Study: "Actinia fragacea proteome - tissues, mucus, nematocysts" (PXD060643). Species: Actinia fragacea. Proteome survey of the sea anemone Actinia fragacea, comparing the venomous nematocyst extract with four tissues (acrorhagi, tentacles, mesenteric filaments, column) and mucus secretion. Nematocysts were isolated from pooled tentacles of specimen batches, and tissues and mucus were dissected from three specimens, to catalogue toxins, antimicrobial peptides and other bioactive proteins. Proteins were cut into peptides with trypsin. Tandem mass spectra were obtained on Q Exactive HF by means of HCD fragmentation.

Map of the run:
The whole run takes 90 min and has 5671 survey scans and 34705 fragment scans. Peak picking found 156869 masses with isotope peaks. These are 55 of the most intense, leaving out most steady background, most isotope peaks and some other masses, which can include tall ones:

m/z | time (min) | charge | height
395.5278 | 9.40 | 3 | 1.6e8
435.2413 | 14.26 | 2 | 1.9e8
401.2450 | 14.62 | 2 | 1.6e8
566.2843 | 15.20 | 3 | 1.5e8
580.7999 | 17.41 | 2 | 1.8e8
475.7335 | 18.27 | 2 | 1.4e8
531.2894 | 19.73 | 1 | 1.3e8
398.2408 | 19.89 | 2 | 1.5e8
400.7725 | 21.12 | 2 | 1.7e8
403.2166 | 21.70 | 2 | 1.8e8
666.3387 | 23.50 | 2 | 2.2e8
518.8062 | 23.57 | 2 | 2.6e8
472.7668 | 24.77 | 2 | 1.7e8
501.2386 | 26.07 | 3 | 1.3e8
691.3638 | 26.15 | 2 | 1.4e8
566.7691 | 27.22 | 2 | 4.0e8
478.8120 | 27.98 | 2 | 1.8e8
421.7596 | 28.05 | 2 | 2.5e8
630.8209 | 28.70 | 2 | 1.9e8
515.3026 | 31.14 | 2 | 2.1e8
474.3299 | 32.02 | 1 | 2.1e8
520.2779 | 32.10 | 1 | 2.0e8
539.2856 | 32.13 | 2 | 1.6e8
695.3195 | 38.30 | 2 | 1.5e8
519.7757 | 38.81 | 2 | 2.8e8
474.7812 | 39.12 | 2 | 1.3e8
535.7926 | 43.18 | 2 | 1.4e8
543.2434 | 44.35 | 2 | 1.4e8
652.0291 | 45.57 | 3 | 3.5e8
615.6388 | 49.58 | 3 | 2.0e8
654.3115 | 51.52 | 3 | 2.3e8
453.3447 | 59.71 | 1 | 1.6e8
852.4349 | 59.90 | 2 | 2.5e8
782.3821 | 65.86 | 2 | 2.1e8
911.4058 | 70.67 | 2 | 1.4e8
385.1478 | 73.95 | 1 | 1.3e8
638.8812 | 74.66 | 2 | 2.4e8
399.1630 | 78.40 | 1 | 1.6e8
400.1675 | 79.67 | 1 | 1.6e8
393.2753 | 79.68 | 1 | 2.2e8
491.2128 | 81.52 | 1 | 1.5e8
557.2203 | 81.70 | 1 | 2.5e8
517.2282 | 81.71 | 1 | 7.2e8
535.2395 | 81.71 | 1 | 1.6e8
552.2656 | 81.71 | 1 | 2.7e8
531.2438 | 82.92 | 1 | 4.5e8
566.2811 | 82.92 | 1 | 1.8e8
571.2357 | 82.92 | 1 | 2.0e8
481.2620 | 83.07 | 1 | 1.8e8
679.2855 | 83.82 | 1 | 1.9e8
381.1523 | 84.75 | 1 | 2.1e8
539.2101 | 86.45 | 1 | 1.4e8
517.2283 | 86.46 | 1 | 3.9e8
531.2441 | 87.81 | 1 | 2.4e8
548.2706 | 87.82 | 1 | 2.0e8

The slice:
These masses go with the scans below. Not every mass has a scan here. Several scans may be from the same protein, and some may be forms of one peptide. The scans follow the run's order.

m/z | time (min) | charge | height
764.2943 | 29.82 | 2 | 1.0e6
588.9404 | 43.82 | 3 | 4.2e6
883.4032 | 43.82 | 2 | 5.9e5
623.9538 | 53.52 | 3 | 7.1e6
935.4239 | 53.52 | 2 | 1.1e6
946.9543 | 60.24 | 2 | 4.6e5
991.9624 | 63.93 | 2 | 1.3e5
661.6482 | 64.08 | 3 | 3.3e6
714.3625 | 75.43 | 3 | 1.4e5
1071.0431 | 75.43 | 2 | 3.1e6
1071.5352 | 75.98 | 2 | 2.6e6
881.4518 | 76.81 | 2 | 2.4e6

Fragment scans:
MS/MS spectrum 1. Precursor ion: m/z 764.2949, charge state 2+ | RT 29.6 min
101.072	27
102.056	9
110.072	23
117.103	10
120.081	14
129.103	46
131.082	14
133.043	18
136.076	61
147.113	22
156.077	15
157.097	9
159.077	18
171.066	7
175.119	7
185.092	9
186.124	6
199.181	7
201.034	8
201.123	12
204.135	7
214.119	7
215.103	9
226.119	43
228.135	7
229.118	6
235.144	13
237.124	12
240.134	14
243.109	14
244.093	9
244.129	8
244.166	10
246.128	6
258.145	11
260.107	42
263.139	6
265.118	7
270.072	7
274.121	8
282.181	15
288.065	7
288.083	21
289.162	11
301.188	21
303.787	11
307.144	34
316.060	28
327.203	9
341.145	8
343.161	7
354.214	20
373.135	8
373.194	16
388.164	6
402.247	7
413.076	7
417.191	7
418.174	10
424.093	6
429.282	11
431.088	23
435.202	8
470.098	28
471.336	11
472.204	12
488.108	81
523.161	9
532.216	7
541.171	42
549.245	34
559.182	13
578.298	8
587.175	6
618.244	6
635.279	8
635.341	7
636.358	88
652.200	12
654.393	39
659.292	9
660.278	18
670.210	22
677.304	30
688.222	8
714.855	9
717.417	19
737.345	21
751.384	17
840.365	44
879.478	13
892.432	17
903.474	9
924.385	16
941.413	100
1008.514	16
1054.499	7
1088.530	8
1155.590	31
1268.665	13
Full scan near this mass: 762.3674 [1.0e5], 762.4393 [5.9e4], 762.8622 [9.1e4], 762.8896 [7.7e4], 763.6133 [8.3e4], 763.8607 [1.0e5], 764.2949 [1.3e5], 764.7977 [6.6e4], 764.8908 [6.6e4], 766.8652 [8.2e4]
Explained peaks:
147.113 y1
307.144 y2
435.202 y3
549.245 y4
677.304 y5
840.365 y6
941.413 y7
201.034 b2
316.060 b3
431.088 b4
488.108 b5
587.175 b6
688.222 b7
129.103 y1-H2O
417.191 y3-H2O
418.174 y3-NH3
532.216 y4-NH3
660.278 y5-NH3
924.385 y7-NH3
413.076 b4-H2O
470.098 b5-H2O
670.210 b7-H2O
288.065 a3
559.182 a6
240.134 int GVT-H2O
258.145 int GVT
288.083 int GDD
101.072 Imm-Q
133.043 Imm-C(cam)
136.076 Imm-Y
Putative peptide: C(pyrocam)GDDGVTYQNQC(cam)K, probability 75% / other, probability 25%
Source protein: Uncharacterized protein LOC116292207 (LOC116292207, A0A6P8HHL5, Actinia tenebrosa), if the peptide is right

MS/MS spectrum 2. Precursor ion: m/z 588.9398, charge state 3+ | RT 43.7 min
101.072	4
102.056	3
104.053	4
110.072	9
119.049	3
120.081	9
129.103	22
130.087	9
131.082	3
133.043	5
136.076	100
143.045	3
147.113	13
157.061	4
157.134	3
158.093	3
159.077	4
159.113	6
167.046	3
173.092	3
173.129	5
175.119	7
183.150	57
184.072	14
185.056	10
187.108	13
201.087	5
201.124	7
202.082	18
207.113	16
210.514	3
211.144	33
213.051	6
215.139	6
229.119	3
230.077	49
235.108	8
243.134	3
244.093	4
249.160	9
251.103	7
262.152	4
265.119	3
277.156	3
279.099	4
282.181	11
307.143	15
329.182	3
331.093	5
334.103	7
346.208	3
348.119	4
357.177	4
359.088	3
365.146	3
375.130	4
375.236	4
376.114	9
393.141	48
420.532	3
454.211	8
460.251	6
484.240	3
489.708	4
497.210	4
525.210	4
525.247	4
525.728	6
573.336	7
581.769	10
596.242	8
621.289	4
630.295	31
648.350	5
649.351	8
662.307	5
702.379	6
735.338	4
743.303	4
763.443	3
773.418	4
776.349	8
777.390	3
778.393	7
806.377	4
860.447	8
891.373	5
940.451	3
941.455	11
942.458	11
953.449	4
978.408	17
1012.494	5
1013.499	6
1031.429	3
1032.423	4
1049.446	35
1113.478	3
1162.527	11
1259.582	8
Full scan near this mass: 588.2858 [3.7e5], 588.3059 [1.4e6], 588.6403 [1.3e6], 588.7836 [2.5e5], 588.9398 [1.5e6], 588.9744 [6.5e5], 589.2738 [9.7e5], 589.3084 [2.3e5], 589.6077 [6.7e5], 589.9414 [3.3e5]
Explained peaks:
147.113 y1
307.143 y2
454.211 y3
525.247 y4
662.307 y5
776.349 y6
891.373 y7
978.408 y8
489.708 y8^2
1049.446 y9
1162.527 y10
581.769 y10^2
1259.582 y11
630.295 y11^2
230.077 b2
393.141 b3
129.103 y1-H2O
130.087 y1-NH3
1031.429 y9-H2O
1032.423 y9-NH3
621.289 y11-H2O^2
213.051 b2-NH3
375.130 b3-H2O
376.114 b3-NH3
202.082 a2
365.146 a3
131.082 int AS-CO
159.077 int AS
183.150 int LP-CO
211.144 int LP
249.160 int YL-CO
251.103 int DY-CO
277.156 int YL
279.099 int DY
282.181 int PLA
484.240 int PLASD
110.072 Imm-H
120.081 Imm-F
133.043 Imm-C(cam)
136.076 Imm-Y
Putative peptide: NDYLPLASDNHAFC(cam)K, probability 99%
Source protein: Uncharacterized protein LOC116292207 (LOC116292207, A0A6P8HHL5, Actinia tenebrosa)
Probably co-isolated: YAYEC(cam)LISR (2+, m/z 587.78): y1 175.119, b2 235.108, y2 262.152, y3 375.236, y5 648.350, y6 777.390, y7 940.451

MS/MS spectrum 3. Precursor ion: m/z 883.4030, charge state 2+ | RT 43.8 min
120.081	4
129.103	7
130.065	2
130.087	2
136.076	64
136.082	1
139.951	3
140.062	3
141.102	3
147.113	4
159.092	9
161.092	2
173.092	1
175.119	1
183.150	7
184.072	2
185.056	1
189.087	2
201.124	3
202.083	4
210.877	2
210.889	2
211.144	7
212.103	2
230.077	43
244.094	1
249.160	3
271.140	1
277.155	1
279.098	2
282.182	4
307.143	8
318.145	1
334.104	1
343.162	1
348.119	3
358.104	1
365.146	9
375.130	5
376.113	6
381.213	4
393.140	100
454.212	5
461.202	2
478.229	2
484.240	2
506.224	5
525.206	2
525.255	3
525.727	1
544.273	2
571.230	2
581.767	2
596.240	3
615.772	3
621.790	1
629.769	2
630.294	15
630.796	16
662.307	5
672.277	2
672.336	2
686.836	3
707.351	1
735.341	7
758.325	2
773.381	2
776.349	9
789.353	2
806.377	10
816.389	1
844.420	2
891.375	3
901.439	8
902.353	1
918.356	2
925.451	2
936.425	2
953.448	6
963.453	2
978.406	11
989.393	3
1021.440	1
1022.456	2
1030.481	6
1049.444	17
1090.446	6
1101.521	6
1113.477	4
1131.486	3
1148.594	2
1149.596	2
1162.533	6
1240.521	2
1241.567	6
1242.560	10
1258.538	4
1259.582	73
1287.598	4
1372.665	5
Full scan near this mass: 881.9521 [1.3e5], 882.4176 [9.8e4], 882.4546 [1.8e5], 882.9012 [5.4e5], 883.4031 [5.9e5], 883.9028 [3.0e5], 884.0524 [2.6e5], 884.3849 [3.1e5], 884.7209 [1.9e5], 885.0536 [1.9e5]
Explained peaks:
147.113 y1
307.143 y2
454.212 y3
662.307 y5
776.349 y6
891.375 y7
978.406 y8
1049.444 y9
1162.533 y10
581.767 y10^2
1259.582 y11
630.294 y11^2
1372.665 y12
686.836 y12^2
230.077 b2
393.140 b3
506.224 b4
129.103 y1-H2O
130.087 y1-NH3
1241.567 y11-H2O
1242.560 y11-NH3
375.130 b3-H2O
376.113 b3-NH3
202.083 a2
365.146 a3
478.229 a4
183.150 int LP-CO
211.144 int LP
249.160 int YL-CO
277.155 int YL
279.098 int DY
282.182 int PLA
484.240 int PLASD
120.081 Imm-F
136.076 Imm-Y
630.796 y11^2+i
Putative peptide: NDYLPLASDNHAFC(cam)K as its M+1 isotope, probability 99%
Source protein: Uncharacterized protein LOC116292207 (LOC116292207, A0A6P8HHL5, Actinia tenebrosa)

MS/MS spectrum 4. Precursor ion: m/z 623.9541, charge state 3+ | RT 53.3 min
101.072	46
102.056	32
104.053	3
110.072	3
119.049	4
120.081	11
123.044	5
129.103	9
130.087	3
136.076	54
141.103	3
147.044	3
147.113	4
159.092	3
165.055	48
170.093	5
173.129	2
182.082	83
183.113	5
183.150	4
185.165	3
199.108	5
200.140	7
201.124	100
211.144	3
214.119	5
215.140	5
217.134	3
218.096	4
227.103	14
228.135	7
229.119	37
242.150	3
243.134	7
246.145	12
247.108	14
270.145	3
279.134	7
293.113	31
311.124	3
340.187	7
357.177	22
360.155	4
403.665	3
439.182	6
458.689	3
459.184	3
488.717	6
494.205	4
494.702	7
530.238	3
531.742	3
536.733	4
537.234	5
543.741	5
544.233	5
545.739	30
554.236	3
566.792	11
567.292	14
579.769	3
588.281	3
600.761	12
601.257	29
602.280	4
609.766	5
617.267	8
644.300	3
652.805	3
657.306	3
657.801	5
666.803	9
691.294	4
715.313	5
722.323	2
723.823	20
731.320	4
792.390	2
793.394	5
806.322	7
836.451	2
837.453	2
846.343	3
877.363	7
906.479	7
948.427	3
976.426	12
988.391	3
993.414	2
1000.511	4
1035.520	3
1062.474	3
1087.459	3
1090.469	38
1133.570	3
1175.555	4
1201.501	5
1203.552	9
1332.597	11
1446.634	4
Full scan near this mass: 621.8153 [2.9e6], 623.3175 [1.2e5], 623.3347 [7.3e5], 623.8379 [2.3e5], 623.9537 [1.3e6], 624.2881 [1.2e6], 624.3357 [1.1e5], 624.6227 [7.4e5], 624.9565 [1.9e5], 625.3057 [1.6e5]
Explained peaks:
182.082 y1
311.124 y2
229.119 b2
357.177 b3
617.267 b11^2
1332.597 b12
666.803 b12^2
1446.634 b13
723.823 b13^2
293.113 y2-H2O
657.801 b12-H2O^2
715.313 b13-NH3^2
201.124 a2
200.140 int NI-CO
214.119 int VN
215.140 int IE-CO
228.135 int NI
242.150 int IQ
243.134 int IE
360.155 int PFD
554.236 int PFDGH
691.294 int PFDGHH
101.072 Imm-Q
102.056 Imm-E
110.072 Imm-H
120.081 Imm-F
136.076 Imm-Y
Putative peptide: DIQPFDGHHDAVNIEY, probability 85% / other, probability 15%
Source protein: Uncharacterized protein LOC116292207 (LOC116292207, A0A6P8HHL5, Actinia tenebrosa)

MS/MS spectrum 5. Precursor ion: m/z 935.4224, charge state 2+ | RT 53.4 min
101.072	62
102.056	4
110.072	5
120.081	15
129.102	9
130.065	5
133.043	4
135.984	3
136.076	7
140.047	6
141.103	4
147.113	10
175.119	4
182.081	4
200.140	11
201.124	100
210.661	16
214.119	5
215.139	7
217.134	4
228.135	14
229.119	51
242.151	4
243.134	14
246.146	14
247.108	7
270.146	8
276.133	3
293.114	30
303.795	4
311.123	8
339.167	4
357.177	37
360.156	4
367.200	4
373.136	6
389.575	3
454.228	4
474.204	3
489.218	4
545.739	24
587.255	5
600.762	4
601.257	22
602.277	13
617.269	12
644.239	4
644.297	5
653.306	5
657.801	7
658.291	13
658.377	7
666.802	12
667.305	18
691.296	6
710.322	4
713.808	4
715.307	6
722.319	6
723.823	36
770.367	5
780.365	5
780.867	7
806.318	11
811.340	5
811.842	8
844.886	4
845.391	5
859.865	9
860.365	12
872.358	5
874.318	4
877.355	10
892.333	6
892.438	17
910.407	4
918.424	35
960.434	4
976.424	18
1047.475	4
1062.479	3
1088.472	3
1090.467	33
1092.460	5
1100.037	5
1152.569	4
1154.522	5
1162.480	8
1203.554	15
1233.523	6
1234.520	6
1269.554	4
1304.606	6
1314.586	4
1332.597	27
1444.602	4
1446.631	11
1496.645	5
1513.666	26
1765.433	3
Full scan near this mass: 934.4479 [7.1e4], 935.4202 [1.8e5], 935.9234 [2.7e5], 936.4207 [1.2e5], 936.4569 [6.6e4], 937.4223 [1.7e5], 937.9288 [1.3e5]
Same neutral mass as scan 4, at another charge and at about the same time. Recurring here: that scan's b3, b11^2, b12, b12^2, b13, b13^2, y1 and y2.
Explained peaks:
182.081 y1
311.123 y2
960.434 y8
1154.522 y10
1269.554 y11
1513.666 y13
229.119 b2
357.177 b3
454.228 b4
910.407 b8
1047.475 b9
1162.480 b10
1233.523 b11
617.269 b11^2
1332.597 b12
666.802 b12^2
1446.631 b13
723.823 b13^2
780.365 b14^2
844.886 b15^2
293.114 y2-H2O
1496.645 y13-NH3
339.167 b3-H2O
1314.586 b12-H2O
657.801 b12-H2O^2
658.291 b12-NH3^2
715.307 b13-NH3^2
201.124 a2
1304.606 a12
200.140 int NI-CO
214.119 int VN
215.139 int IE-CO
228.135 int NI
242.151 int IQ
243.134 int IE
360.156 int PFD
691.296 int PFDGHH
101.072 Imm-Q
102.056 Imm-E
110.072 Imm-H
120.081 Imm-F
136.076 Imm-Y
667.305 b12^2+i
780.867 b14^2+i
845.391 b15^2+i
1234.520 b11+i
Putative peptide: DIQPFDGHHDAVNIEY, probability 99%
Source protein: Uncharacterized protein LOC116292207 (LOC116292207, A0A6P8HHL5, Actinia tenebrosa)

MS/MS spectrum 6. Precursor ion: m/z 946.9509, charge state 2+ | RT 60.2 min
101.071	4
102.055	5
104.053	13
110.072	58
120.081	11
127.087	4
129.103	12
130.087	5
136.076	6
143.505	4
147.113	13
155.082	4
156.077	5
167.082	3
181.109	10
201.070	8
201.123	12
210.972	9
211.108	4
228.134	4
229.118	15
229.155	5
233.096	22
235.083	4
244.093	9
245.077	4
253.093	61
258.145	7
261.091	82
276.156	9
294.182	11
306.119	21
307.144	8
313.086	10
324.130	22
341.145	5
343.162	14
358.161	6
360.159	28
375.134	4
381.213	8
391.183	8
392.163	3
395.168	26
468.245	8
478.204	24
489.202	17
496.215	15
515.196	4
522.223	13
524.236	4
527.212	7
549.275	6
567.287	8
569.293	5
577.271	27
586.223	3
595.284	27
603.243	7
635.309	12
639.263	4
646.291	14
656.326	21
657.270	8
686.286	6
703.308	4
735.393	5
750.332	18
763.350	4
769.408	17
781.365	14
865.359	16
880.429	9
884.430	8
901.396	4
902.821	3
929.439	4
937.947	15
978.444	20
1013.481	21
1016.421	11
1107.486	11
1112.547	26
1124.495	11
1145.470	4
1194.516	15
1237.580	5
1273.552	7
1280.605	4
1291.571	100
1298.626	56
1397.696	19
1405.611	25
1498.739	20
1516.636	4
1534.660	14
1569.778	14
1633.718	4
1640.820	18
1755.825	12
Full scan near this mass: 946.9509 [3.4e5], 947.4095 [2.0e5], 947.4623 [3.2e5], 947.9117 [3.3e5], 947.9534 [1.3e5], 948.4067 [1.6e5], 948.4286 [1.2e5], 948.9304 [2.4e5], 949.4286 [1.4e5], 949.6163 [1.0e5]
Explained peaks:
147.113 y1
294.182 y2
381.213 y3
468.245 y4
569.293 y5
1397.696 y12
1498.739 y13
1569.778 y14
1640.820 y15
253.093 b2
324.130 b3
395.168 b4
496.215 b5
129.103 y1-H2O
130.087 y1-NH3
235.083 b2-H2O
306.119 b3-H2O
478.204 b5-H2O
937.947 precursor-H2O^2
358.161 int VED(me)
102.055 Imm-E
110.072 Imm-H
120.081 Imm-F
Putative peptide: HDAATAWVED(me)ITTSSFK, probability 55% / HDAATAWVE(me)DITTSSFK, probability 30% / other, probability 15%
The peaks do not settle the modification site.
Source protein: Uncharacterized protein LOC116292207 (LOC116292207, A0A6P8HHL5, Actinia tenebrosa)

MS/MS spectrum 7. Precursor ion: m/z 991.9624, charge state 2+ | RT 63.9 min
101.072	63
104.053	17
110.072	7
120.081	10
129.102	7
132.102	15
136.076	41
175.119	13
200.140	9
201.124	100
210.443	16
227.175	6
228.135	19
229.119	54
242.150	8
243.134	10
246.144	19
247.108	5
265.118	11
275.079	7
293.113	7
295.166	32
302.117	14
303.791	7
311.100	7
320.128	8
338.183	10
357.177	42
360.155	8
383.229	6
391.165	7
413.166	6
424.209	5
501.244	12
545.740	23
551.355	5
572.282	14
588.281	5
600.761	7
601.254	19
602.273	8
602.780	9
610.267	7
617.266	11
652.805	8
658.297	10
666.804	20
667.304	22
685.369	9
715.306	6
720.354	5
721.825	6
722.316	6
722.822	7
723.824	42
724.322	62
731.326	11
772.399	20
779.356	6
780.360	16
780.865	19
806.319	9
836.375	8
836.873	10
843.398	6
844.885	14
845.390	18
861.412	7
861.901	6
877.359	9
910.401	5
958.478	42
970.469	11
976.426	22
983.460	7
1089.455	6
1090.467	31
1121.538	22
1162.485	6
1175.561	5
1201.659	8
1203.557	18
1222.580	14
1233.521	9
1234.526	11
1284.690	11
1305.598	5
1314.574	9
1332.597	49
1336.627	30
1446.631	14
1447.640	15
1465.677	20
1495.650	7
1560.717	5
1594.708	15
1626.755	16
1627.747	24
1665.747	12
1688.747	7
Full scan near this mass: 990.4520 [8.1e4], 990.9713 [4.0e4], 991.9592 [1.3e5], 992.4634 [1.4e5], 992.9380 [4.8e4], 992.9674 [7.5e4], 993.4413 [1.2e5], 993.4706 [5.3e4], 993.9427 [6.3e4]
Against scan 4, this peptide measures about 113.07 Da heavier. The peaks in common include that scan's b2, b3, b11^2, b12, b12^2, b13 and b13^2.
Explained peaks:
132.102 y1
295.166 y2
424.209 y3
1626.755 y14
229.119 b2
357.177 b3
910.401 b8
1162.485 b10
1233.521 b11
617.266 b11^2
1332.597 b12
666.804 b12^2
1446.631 b13
723.824 b13^2
780.360 b14^2
1688.747 b15
844.885 b15^2
1314.574 b12-H2O
658.297 b12-NH3^2
715.306 b13-NH3^2
836.375 b15-NH3^2
201.124 a2
983.460 precursor-NH3^2
360.155 int PFD
101.072 Imm-Q
110.072 Imm-H
120.081 Imm-F
136.076 Imm-Y
667.304 b12^2+i
724.322 b13^2+i
780.865 b14^2+i
836.873 b15-NH3^2+i
845.390 b15^2+i
1234.526 b11+i
1447.640 b13+i
1627.747 y14+i
Putative peptide: DIQPFDGHHDAVNIEYL, probability 99%
Source protein: Uncharacterized protein LOC116292207 (LOC116292207, A0A6P8HHL5, Actinia tenebrosa)

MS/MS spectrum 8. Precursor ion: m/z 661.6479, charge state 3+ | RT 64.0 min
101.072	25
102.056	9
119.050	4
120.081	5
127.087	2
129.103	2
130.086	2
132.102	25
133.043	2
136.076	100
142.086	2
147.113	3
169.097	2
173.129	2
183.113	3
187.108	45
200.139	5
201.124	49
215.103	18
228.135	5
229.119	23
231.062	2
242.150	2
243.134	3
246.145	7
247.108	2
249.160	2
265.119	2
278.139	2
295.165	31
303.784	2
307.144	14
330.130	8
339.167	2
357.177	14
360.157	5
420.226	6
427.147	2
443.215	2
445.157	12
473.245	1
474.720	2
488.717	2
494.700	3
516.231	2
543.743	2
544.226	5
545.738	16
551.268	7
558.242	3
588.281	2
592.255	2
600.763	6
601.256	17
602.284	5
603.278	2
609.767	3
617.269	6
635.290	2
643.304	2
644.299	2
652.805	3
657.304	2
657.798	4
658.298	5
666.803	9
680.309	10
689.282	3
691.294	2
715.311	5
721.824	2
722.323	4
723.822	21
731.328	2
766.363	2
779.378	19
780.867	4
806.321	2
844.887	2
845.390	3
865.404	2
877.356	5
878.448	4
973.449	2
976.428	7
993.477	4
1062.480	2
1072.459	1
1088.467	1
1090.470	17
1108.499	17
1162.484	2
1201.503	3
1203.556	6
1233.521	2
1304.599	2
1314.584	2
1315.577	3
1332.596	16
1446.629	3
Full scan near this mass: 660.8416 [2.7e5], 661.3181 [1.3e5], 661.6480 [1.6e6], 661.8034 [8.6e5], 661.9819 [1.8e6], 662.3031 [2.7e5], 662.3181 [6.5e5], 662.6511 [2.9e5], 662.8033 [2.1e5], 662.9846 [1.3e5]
Same neutral mass as scan 7, in a different charge state and at about the same time. The peaks in common include scan 7's b11^2, b12, b12^2, b13, b13^2, b15^2, y1 and y2.
Explained peaks:
132.102 y1
295.165 y2
229.119 b2
357.177 b3
1162.484 b10
1233.521 b11
617.269 b11^2
1332.596 b12
666.803 b12^2
1446.629 b13
723.822 b13^2
844.887 b15^2
339.167 b3-H2O
1314.584 b12-H2O
1315.577 b12-NH3
657.798 b12-H2O^2
715.311 b13-NH3^2
201.124 a2
1304.599 a12
200.139 int NI-CO
228.135 int NI
242.150 int IQ
243.134 int IE
360.157 int PFD
691.294 int PFDGHH
101.072 Imm-Q
102.056 Imm-E
120.081 Imm-F
136.076 Imm-Y
658.298 b12-H2O^2+i
845.390 b15^2+i
Putative peptide: DIQPFDGHHDAVNIEYL, probability 99%
Source protein: Uncharacterized protein LOC116292207 (LOC116292207, A0A6P8HHL5, Actinia tenebrosa)

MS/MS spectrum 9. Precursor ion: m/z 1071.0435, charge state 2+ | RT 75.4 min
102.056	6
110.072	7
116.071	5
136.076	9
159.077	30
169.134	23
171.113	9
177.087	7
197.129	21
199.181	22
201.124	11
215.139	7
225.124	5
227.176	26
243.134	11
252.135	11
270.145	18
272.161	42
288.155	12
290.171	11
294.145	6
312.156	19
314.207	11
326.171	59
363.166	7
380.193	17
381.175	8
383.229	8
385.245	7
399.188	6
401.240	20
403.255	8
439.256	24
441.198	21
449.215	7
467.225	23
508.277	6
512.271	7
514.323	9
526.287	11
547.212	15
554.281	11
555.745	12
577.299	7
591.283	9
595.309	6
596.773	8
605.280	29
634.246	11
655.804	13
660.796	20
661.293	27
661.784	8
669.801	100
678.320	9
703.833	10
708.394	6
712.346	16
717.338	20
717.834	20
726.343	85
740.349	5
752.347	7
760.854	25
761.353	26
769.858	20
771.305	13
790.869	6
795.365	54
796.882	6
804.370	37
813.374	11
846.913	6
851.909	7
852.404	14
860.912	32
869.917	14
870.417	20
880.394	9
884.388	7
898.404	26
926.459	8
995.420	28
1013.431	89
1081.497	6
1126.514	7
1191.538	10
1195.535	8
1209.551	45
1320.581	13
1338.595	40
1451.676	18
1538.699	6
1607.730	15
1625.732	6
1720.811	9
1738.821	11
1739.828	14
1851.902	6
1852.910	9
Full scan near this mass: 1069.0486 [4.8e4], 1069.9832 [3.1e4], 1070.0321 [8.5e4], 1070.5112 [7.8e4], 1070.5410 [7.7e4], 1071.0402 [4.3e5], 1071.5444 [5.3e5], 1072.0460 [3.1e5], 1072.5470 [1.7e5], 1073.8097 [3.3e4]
Explained peaks:
177.087 y2
290.171 y3
403.255 y4
243.134 b2
380.193 b3
467.225 b4
678.320 b6
898.404 b8
1013.431 b9
555.745 b10^2
1209.551 b11
605.280 b11^2
1338.595 b12
669.801 b12^2
1451.676 b13
726.343 b13^2
1538.699 b14
769.858 b14^2
1625.732 b15
813.374 b15^2
1738.821 b16
869.917 b16^2
1851.902 b17
926.459 b17^2
159.077 y2-H2O
272.161 y3-H2O
385.245 y4-H2O
225.124 b2-H2O
449.215 b4-H2O
661.293 b6-NH3
880.394 b8-H2O
995.420 b9-H2O
1191.538 b11-H2O
1320.581 b12-H2O
660.796 b12-H2O^2
717.834 b13-NH3^2
760.854 b14-H2O^2
1607.730 b15-H2O
804.370 b15-H2O^2
1720.811 b16-H2O
860.912 b16-H2O^2
102.056 a1
215.139 a2
169.134 int PV-CO
171.113 int IG
197.129 int PV
199.181 int LI-CO
201.124 int LS
227.176 int LI
270.145 int LSS-H2O
288.155 int LSS
312.156 int DPV
314.207 int SLI
326.171 int PVE
401.240 int LSSL
439.256 int PVEL
441.198 int DPVE
526.287 int PVELS
547.212 int PNGYD
110.072 Imm-H
136.076 Imm-Y
761.353 b14-H2O^2+i
870.417 b16^2+i
1739.828 b16+i
1852.910 b17+i
Putative peptide: ELHSPNGYDPVELSSLIIGT, probability 99%
Source protein: Uncharacterized protein LOC116292207 (LOC116292207, A0A6P8HHL5, Actinia tenebrosa)

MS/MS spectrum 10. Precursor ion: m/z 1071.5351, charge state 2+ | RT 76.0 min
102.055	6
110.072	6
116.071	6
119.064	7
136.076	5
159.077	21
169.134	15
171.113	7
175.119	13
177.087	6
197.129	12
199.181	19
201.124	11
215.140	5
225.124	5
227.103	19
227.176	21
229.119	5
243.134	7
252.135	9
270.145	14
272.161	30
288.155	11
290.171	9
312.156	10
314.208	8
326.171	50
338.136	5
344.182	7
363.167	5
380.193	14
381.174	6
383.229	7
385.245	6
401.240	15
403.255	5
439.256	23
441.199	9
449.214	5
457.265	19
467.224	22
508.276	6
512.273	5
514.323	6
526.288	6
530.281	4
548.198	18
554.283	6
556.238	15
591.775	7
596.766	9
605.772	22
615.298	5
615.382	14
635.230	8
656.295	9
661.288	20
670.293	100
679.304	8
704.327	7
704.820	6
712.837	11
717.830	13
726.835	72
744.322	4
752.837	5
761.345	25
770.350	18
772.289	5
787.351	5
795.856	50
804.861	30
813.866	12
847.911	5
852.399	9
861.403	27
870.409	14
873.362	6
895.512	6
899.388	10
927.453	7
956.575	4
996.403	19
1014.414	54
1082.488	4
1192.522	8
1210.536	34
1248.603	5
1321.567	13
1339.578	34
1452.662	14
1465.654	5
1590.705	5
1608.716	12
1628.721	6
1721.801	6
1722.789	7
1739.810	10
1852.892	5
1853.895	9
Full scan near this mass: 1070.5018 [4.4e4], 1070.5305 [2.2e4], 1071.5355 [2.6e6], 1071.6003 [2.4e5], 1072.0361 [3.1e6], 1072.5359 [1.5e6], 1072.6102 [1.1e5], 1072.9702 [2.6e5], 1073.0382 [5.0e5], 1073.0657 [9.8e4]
Compared with scan 9, the neutral mass is about 0.98 Da heavier. Shared peaks include scan 9's b2, b3, b4, y2, y3 and y4. Moved by the same mass, divided by the ion's charge: that scan's b6 to 679.304, b8 to 899.388, b9 to 1014.414, b10^2 to 556.238, b11 to 1210.536.
Explained peaks:
177.087 y2
290.171 y3
403.255 y4
243.134 b2
380.193 b3
467.224 b4
679.304 b6
899.388 b8
1014.414 b9
556.238 b10^2
1210.536 b11
605.772 b11^2
1339.578 b12
670.293 b12^2
1452.662 b13
726.835 b13^2
770.350 b14^2
813.866 b15^2
1739.810 b16
870.409 b16^2
1852.892 b17
159.077 y2-H2O
272.161 y3-H2O
385.245 y4-H2O
225.124 b2-H2O
449.214 b4-H2O
661.288 b6-H2O
996.403 b9-H2O
1192.522 b11-H2O
596.766 b11-H2O^2
1321.567 b12-H2O
717.830 b13-H2O^2
761.345 b14-H2O^2
1608.716 b15-H2O
804.861 b15-H2O^2
1721.801 b16-H2O
1722.789 b16-NH3
861.403 b16-H2O^2
102.055 a1
215.140 a2
169.134 int PV-CO
171.113 int IG
197.129 int PV
199.181 int LI-CO
201.124 int LS
227.176 int LI
229.119 int VE
270.145 int LSS-H2O
288.155 int LSS
312.156 int DPV
314.208 int SLI
326.171 int PVE
401.240 int LSSL
439.256 int PVEL
441.199 int DPVE
526.288 int PVELS
548.198 int PN(deam)GYD
110.072 Imm-H
136.076 Imm-Y
1853.895 b17+i
Putative peptide: ELHSPN(deam)GYDPVELSSLIIGT, probability 98%
Source protein: Uncharacterized protein LOC116292207 (LOC116292207, A0A6P8HHL5, Actinia tenebrosa)

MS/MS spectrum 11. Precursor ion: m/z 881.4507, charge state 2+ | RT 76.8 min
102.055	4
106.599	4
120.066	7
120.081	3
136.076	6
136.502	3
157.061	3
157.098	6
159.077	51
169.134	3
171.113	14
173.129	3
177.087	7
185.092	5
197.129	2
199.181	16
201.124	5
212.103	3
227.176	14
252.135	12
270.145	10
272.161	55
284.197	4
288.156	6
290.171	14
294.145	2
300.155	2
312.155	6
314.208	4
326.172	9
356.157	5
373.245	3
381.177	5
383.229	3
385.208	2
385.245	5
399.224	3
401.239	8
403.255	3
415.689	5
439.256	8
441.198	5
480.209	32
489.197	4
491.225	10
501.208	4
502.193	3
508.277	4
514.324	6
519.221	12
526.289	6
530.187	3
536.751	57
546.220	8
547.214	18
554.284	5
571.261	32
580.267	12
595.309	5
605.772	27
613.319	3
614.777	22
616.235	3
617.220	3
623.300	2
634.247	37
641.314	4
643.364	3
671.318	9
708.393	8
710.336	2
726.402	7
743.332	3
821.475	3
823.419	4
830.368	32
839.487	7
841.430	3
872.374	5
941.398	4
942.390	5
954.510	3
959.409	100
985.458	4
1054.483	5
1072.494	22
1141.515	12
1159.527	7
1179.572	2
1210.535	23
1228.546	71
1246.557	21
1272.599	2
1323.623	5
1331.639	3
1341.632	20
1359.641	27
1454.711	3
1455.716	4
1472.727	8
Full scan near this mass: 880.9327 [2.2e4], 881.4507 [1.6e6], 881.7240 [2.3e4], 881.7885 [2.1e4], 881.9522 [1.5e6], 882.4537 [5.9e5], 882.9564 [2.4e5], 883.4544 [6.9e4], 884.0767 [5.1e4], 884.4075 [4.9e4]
Relative to scan 9, the neutral mass is about 379.19 Da lighter. Shared peaks include that scan's y2, y3 and y4. Shifted by that mass: scan 9's b8 to 519.221 (b5 here), b9 to 634.247 (b6 here), b11 to 830.368 (b8 here), b12 to 959.409 (b9 here), b13 to 1072.494 (b10 here).
Explained peaks:
120.066 y1
177.087 y2
290.171 y3
403.255 y4
185.092 b2
356.157 b4
519.221 b5
634.247 b6
830.368 b8
959.409 b9
1072.494 b10
1159.527 b11
1246.557 b12
1359.641 b13
1472.727 b14
102.055 y1-H2O
159.077 y2-H2O
272.161 y3-H2O
385.245 y4-H2O
501.208 b5-H2O
502.193 b5-NH3
616.235 b6-H2O
617.220 b6-NH3
941.398 b9-H2O
942.390 b9-NH3
1054.483 b10-H2O
1141.515 b11-H2O
1228.546 b12-H2O
1341.632 b13-H2O
1454.711 b14-H2O
157.098 a2
491.225 a5
169.134 int PV-CO
171.113 int IG
173.129 int LS-CO
197.129 int PV
199.181 int LI-CO
201.124 int LS
212.103 int PN
227.176 int LI
270.145 int LSS-H2O
284.197 int IIG
288.156 int LSS
312.155 int DPV
314.208 int SLI
326.172 int PVE
401.239 int LSSL
439.256 int PVEL
441.198 int DPVE
526.289 int PVELS
547.214 int PNGYD
613.319 int PVELSS
136.076 Imm-Y
1455.716 b14-H2O+i
Putative peptide: SPNGYDPVELSSLIIGT, probability 98%
Source protein: Uncharacterized protein LOC116292207 (LOC116292207, A0A6P8HHL5, Actinia tenebrosa)

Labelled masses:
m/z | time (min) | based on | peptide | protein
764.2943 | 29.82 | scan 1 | C(pyrocam)GDDGVTYQNQC(cam)K (uncertain) | Uncharacterized protein LOC116292207 (A0A6P8HHL5), if the peptide is right
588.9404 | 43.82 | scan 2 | NDYLPLASDNHAFC(cam)K | Uncharacterized protein LOC116292207 (A0A6P8HHL5)
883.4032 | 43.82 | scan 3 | NDYLPLASDNHAFC(cam)K as its M+1 isotope | Uncharacterized protein LOC116292207 (A0A6P8HHL5)
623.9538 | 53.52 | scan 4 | DIQPFDGHHDAVNIEY | Uncharacterized protein LOC116292207 (A0A6P8HHL5)
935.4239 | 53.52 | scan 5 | DIQPFDGHHDAVNIEY | Uncharacterized protein LOC116292207 (A0A6P8HHL5)
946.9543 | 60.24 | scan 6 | HDAATAWVED(me)ITTSSFK (site uncertain) | Uncharacterized protein LOC116292207 (A0A6P8HHL5)
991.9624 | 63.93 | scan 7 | DIQPFDGHHDAVNIEYL | Uncharacterized protein LOC116292207 (A0A6P8HHL5)
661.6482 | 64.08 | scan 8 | DIQPFDGHHDAVNIEYL | Uncharacterized protein LOC116292207 (A0A6P8HHL5)
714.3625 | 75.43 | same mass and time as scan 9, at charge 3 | ELHSPNGYDPVELSSLIIGT | Uncharacterized protein LOC116292207 (A0A6P8HHL5)
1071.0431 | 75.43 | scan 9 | ELHSPNGYDPVELSSLIIGT | Uncharacterized protein LOC116292207 (A0A6P8HHL5)
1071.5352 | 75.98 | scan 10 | ELHSPN(deam)GYDPVELSSLIIGT | Uncharacterized protein LOC116292207 (A0A6P8HHL5)
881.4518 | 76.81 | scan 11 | SPNGYDPVELSSLIIGT | Uncharacterized protein LOC116292207 (A0A6P8HHL5)

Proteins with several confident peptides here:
- Scans 2, 3, 4, 5, 6, 7, 8, 9, 10 and 11: 6 peptides of Uncharacterized protein LOC116292207 (LOC116292207, A0A6P8HHL5, Actinia tenebrosa). These scans cover residues 290-306, 531-547, 587-601 and 660-679 of its 679 residues. Scan 1 may belong here too.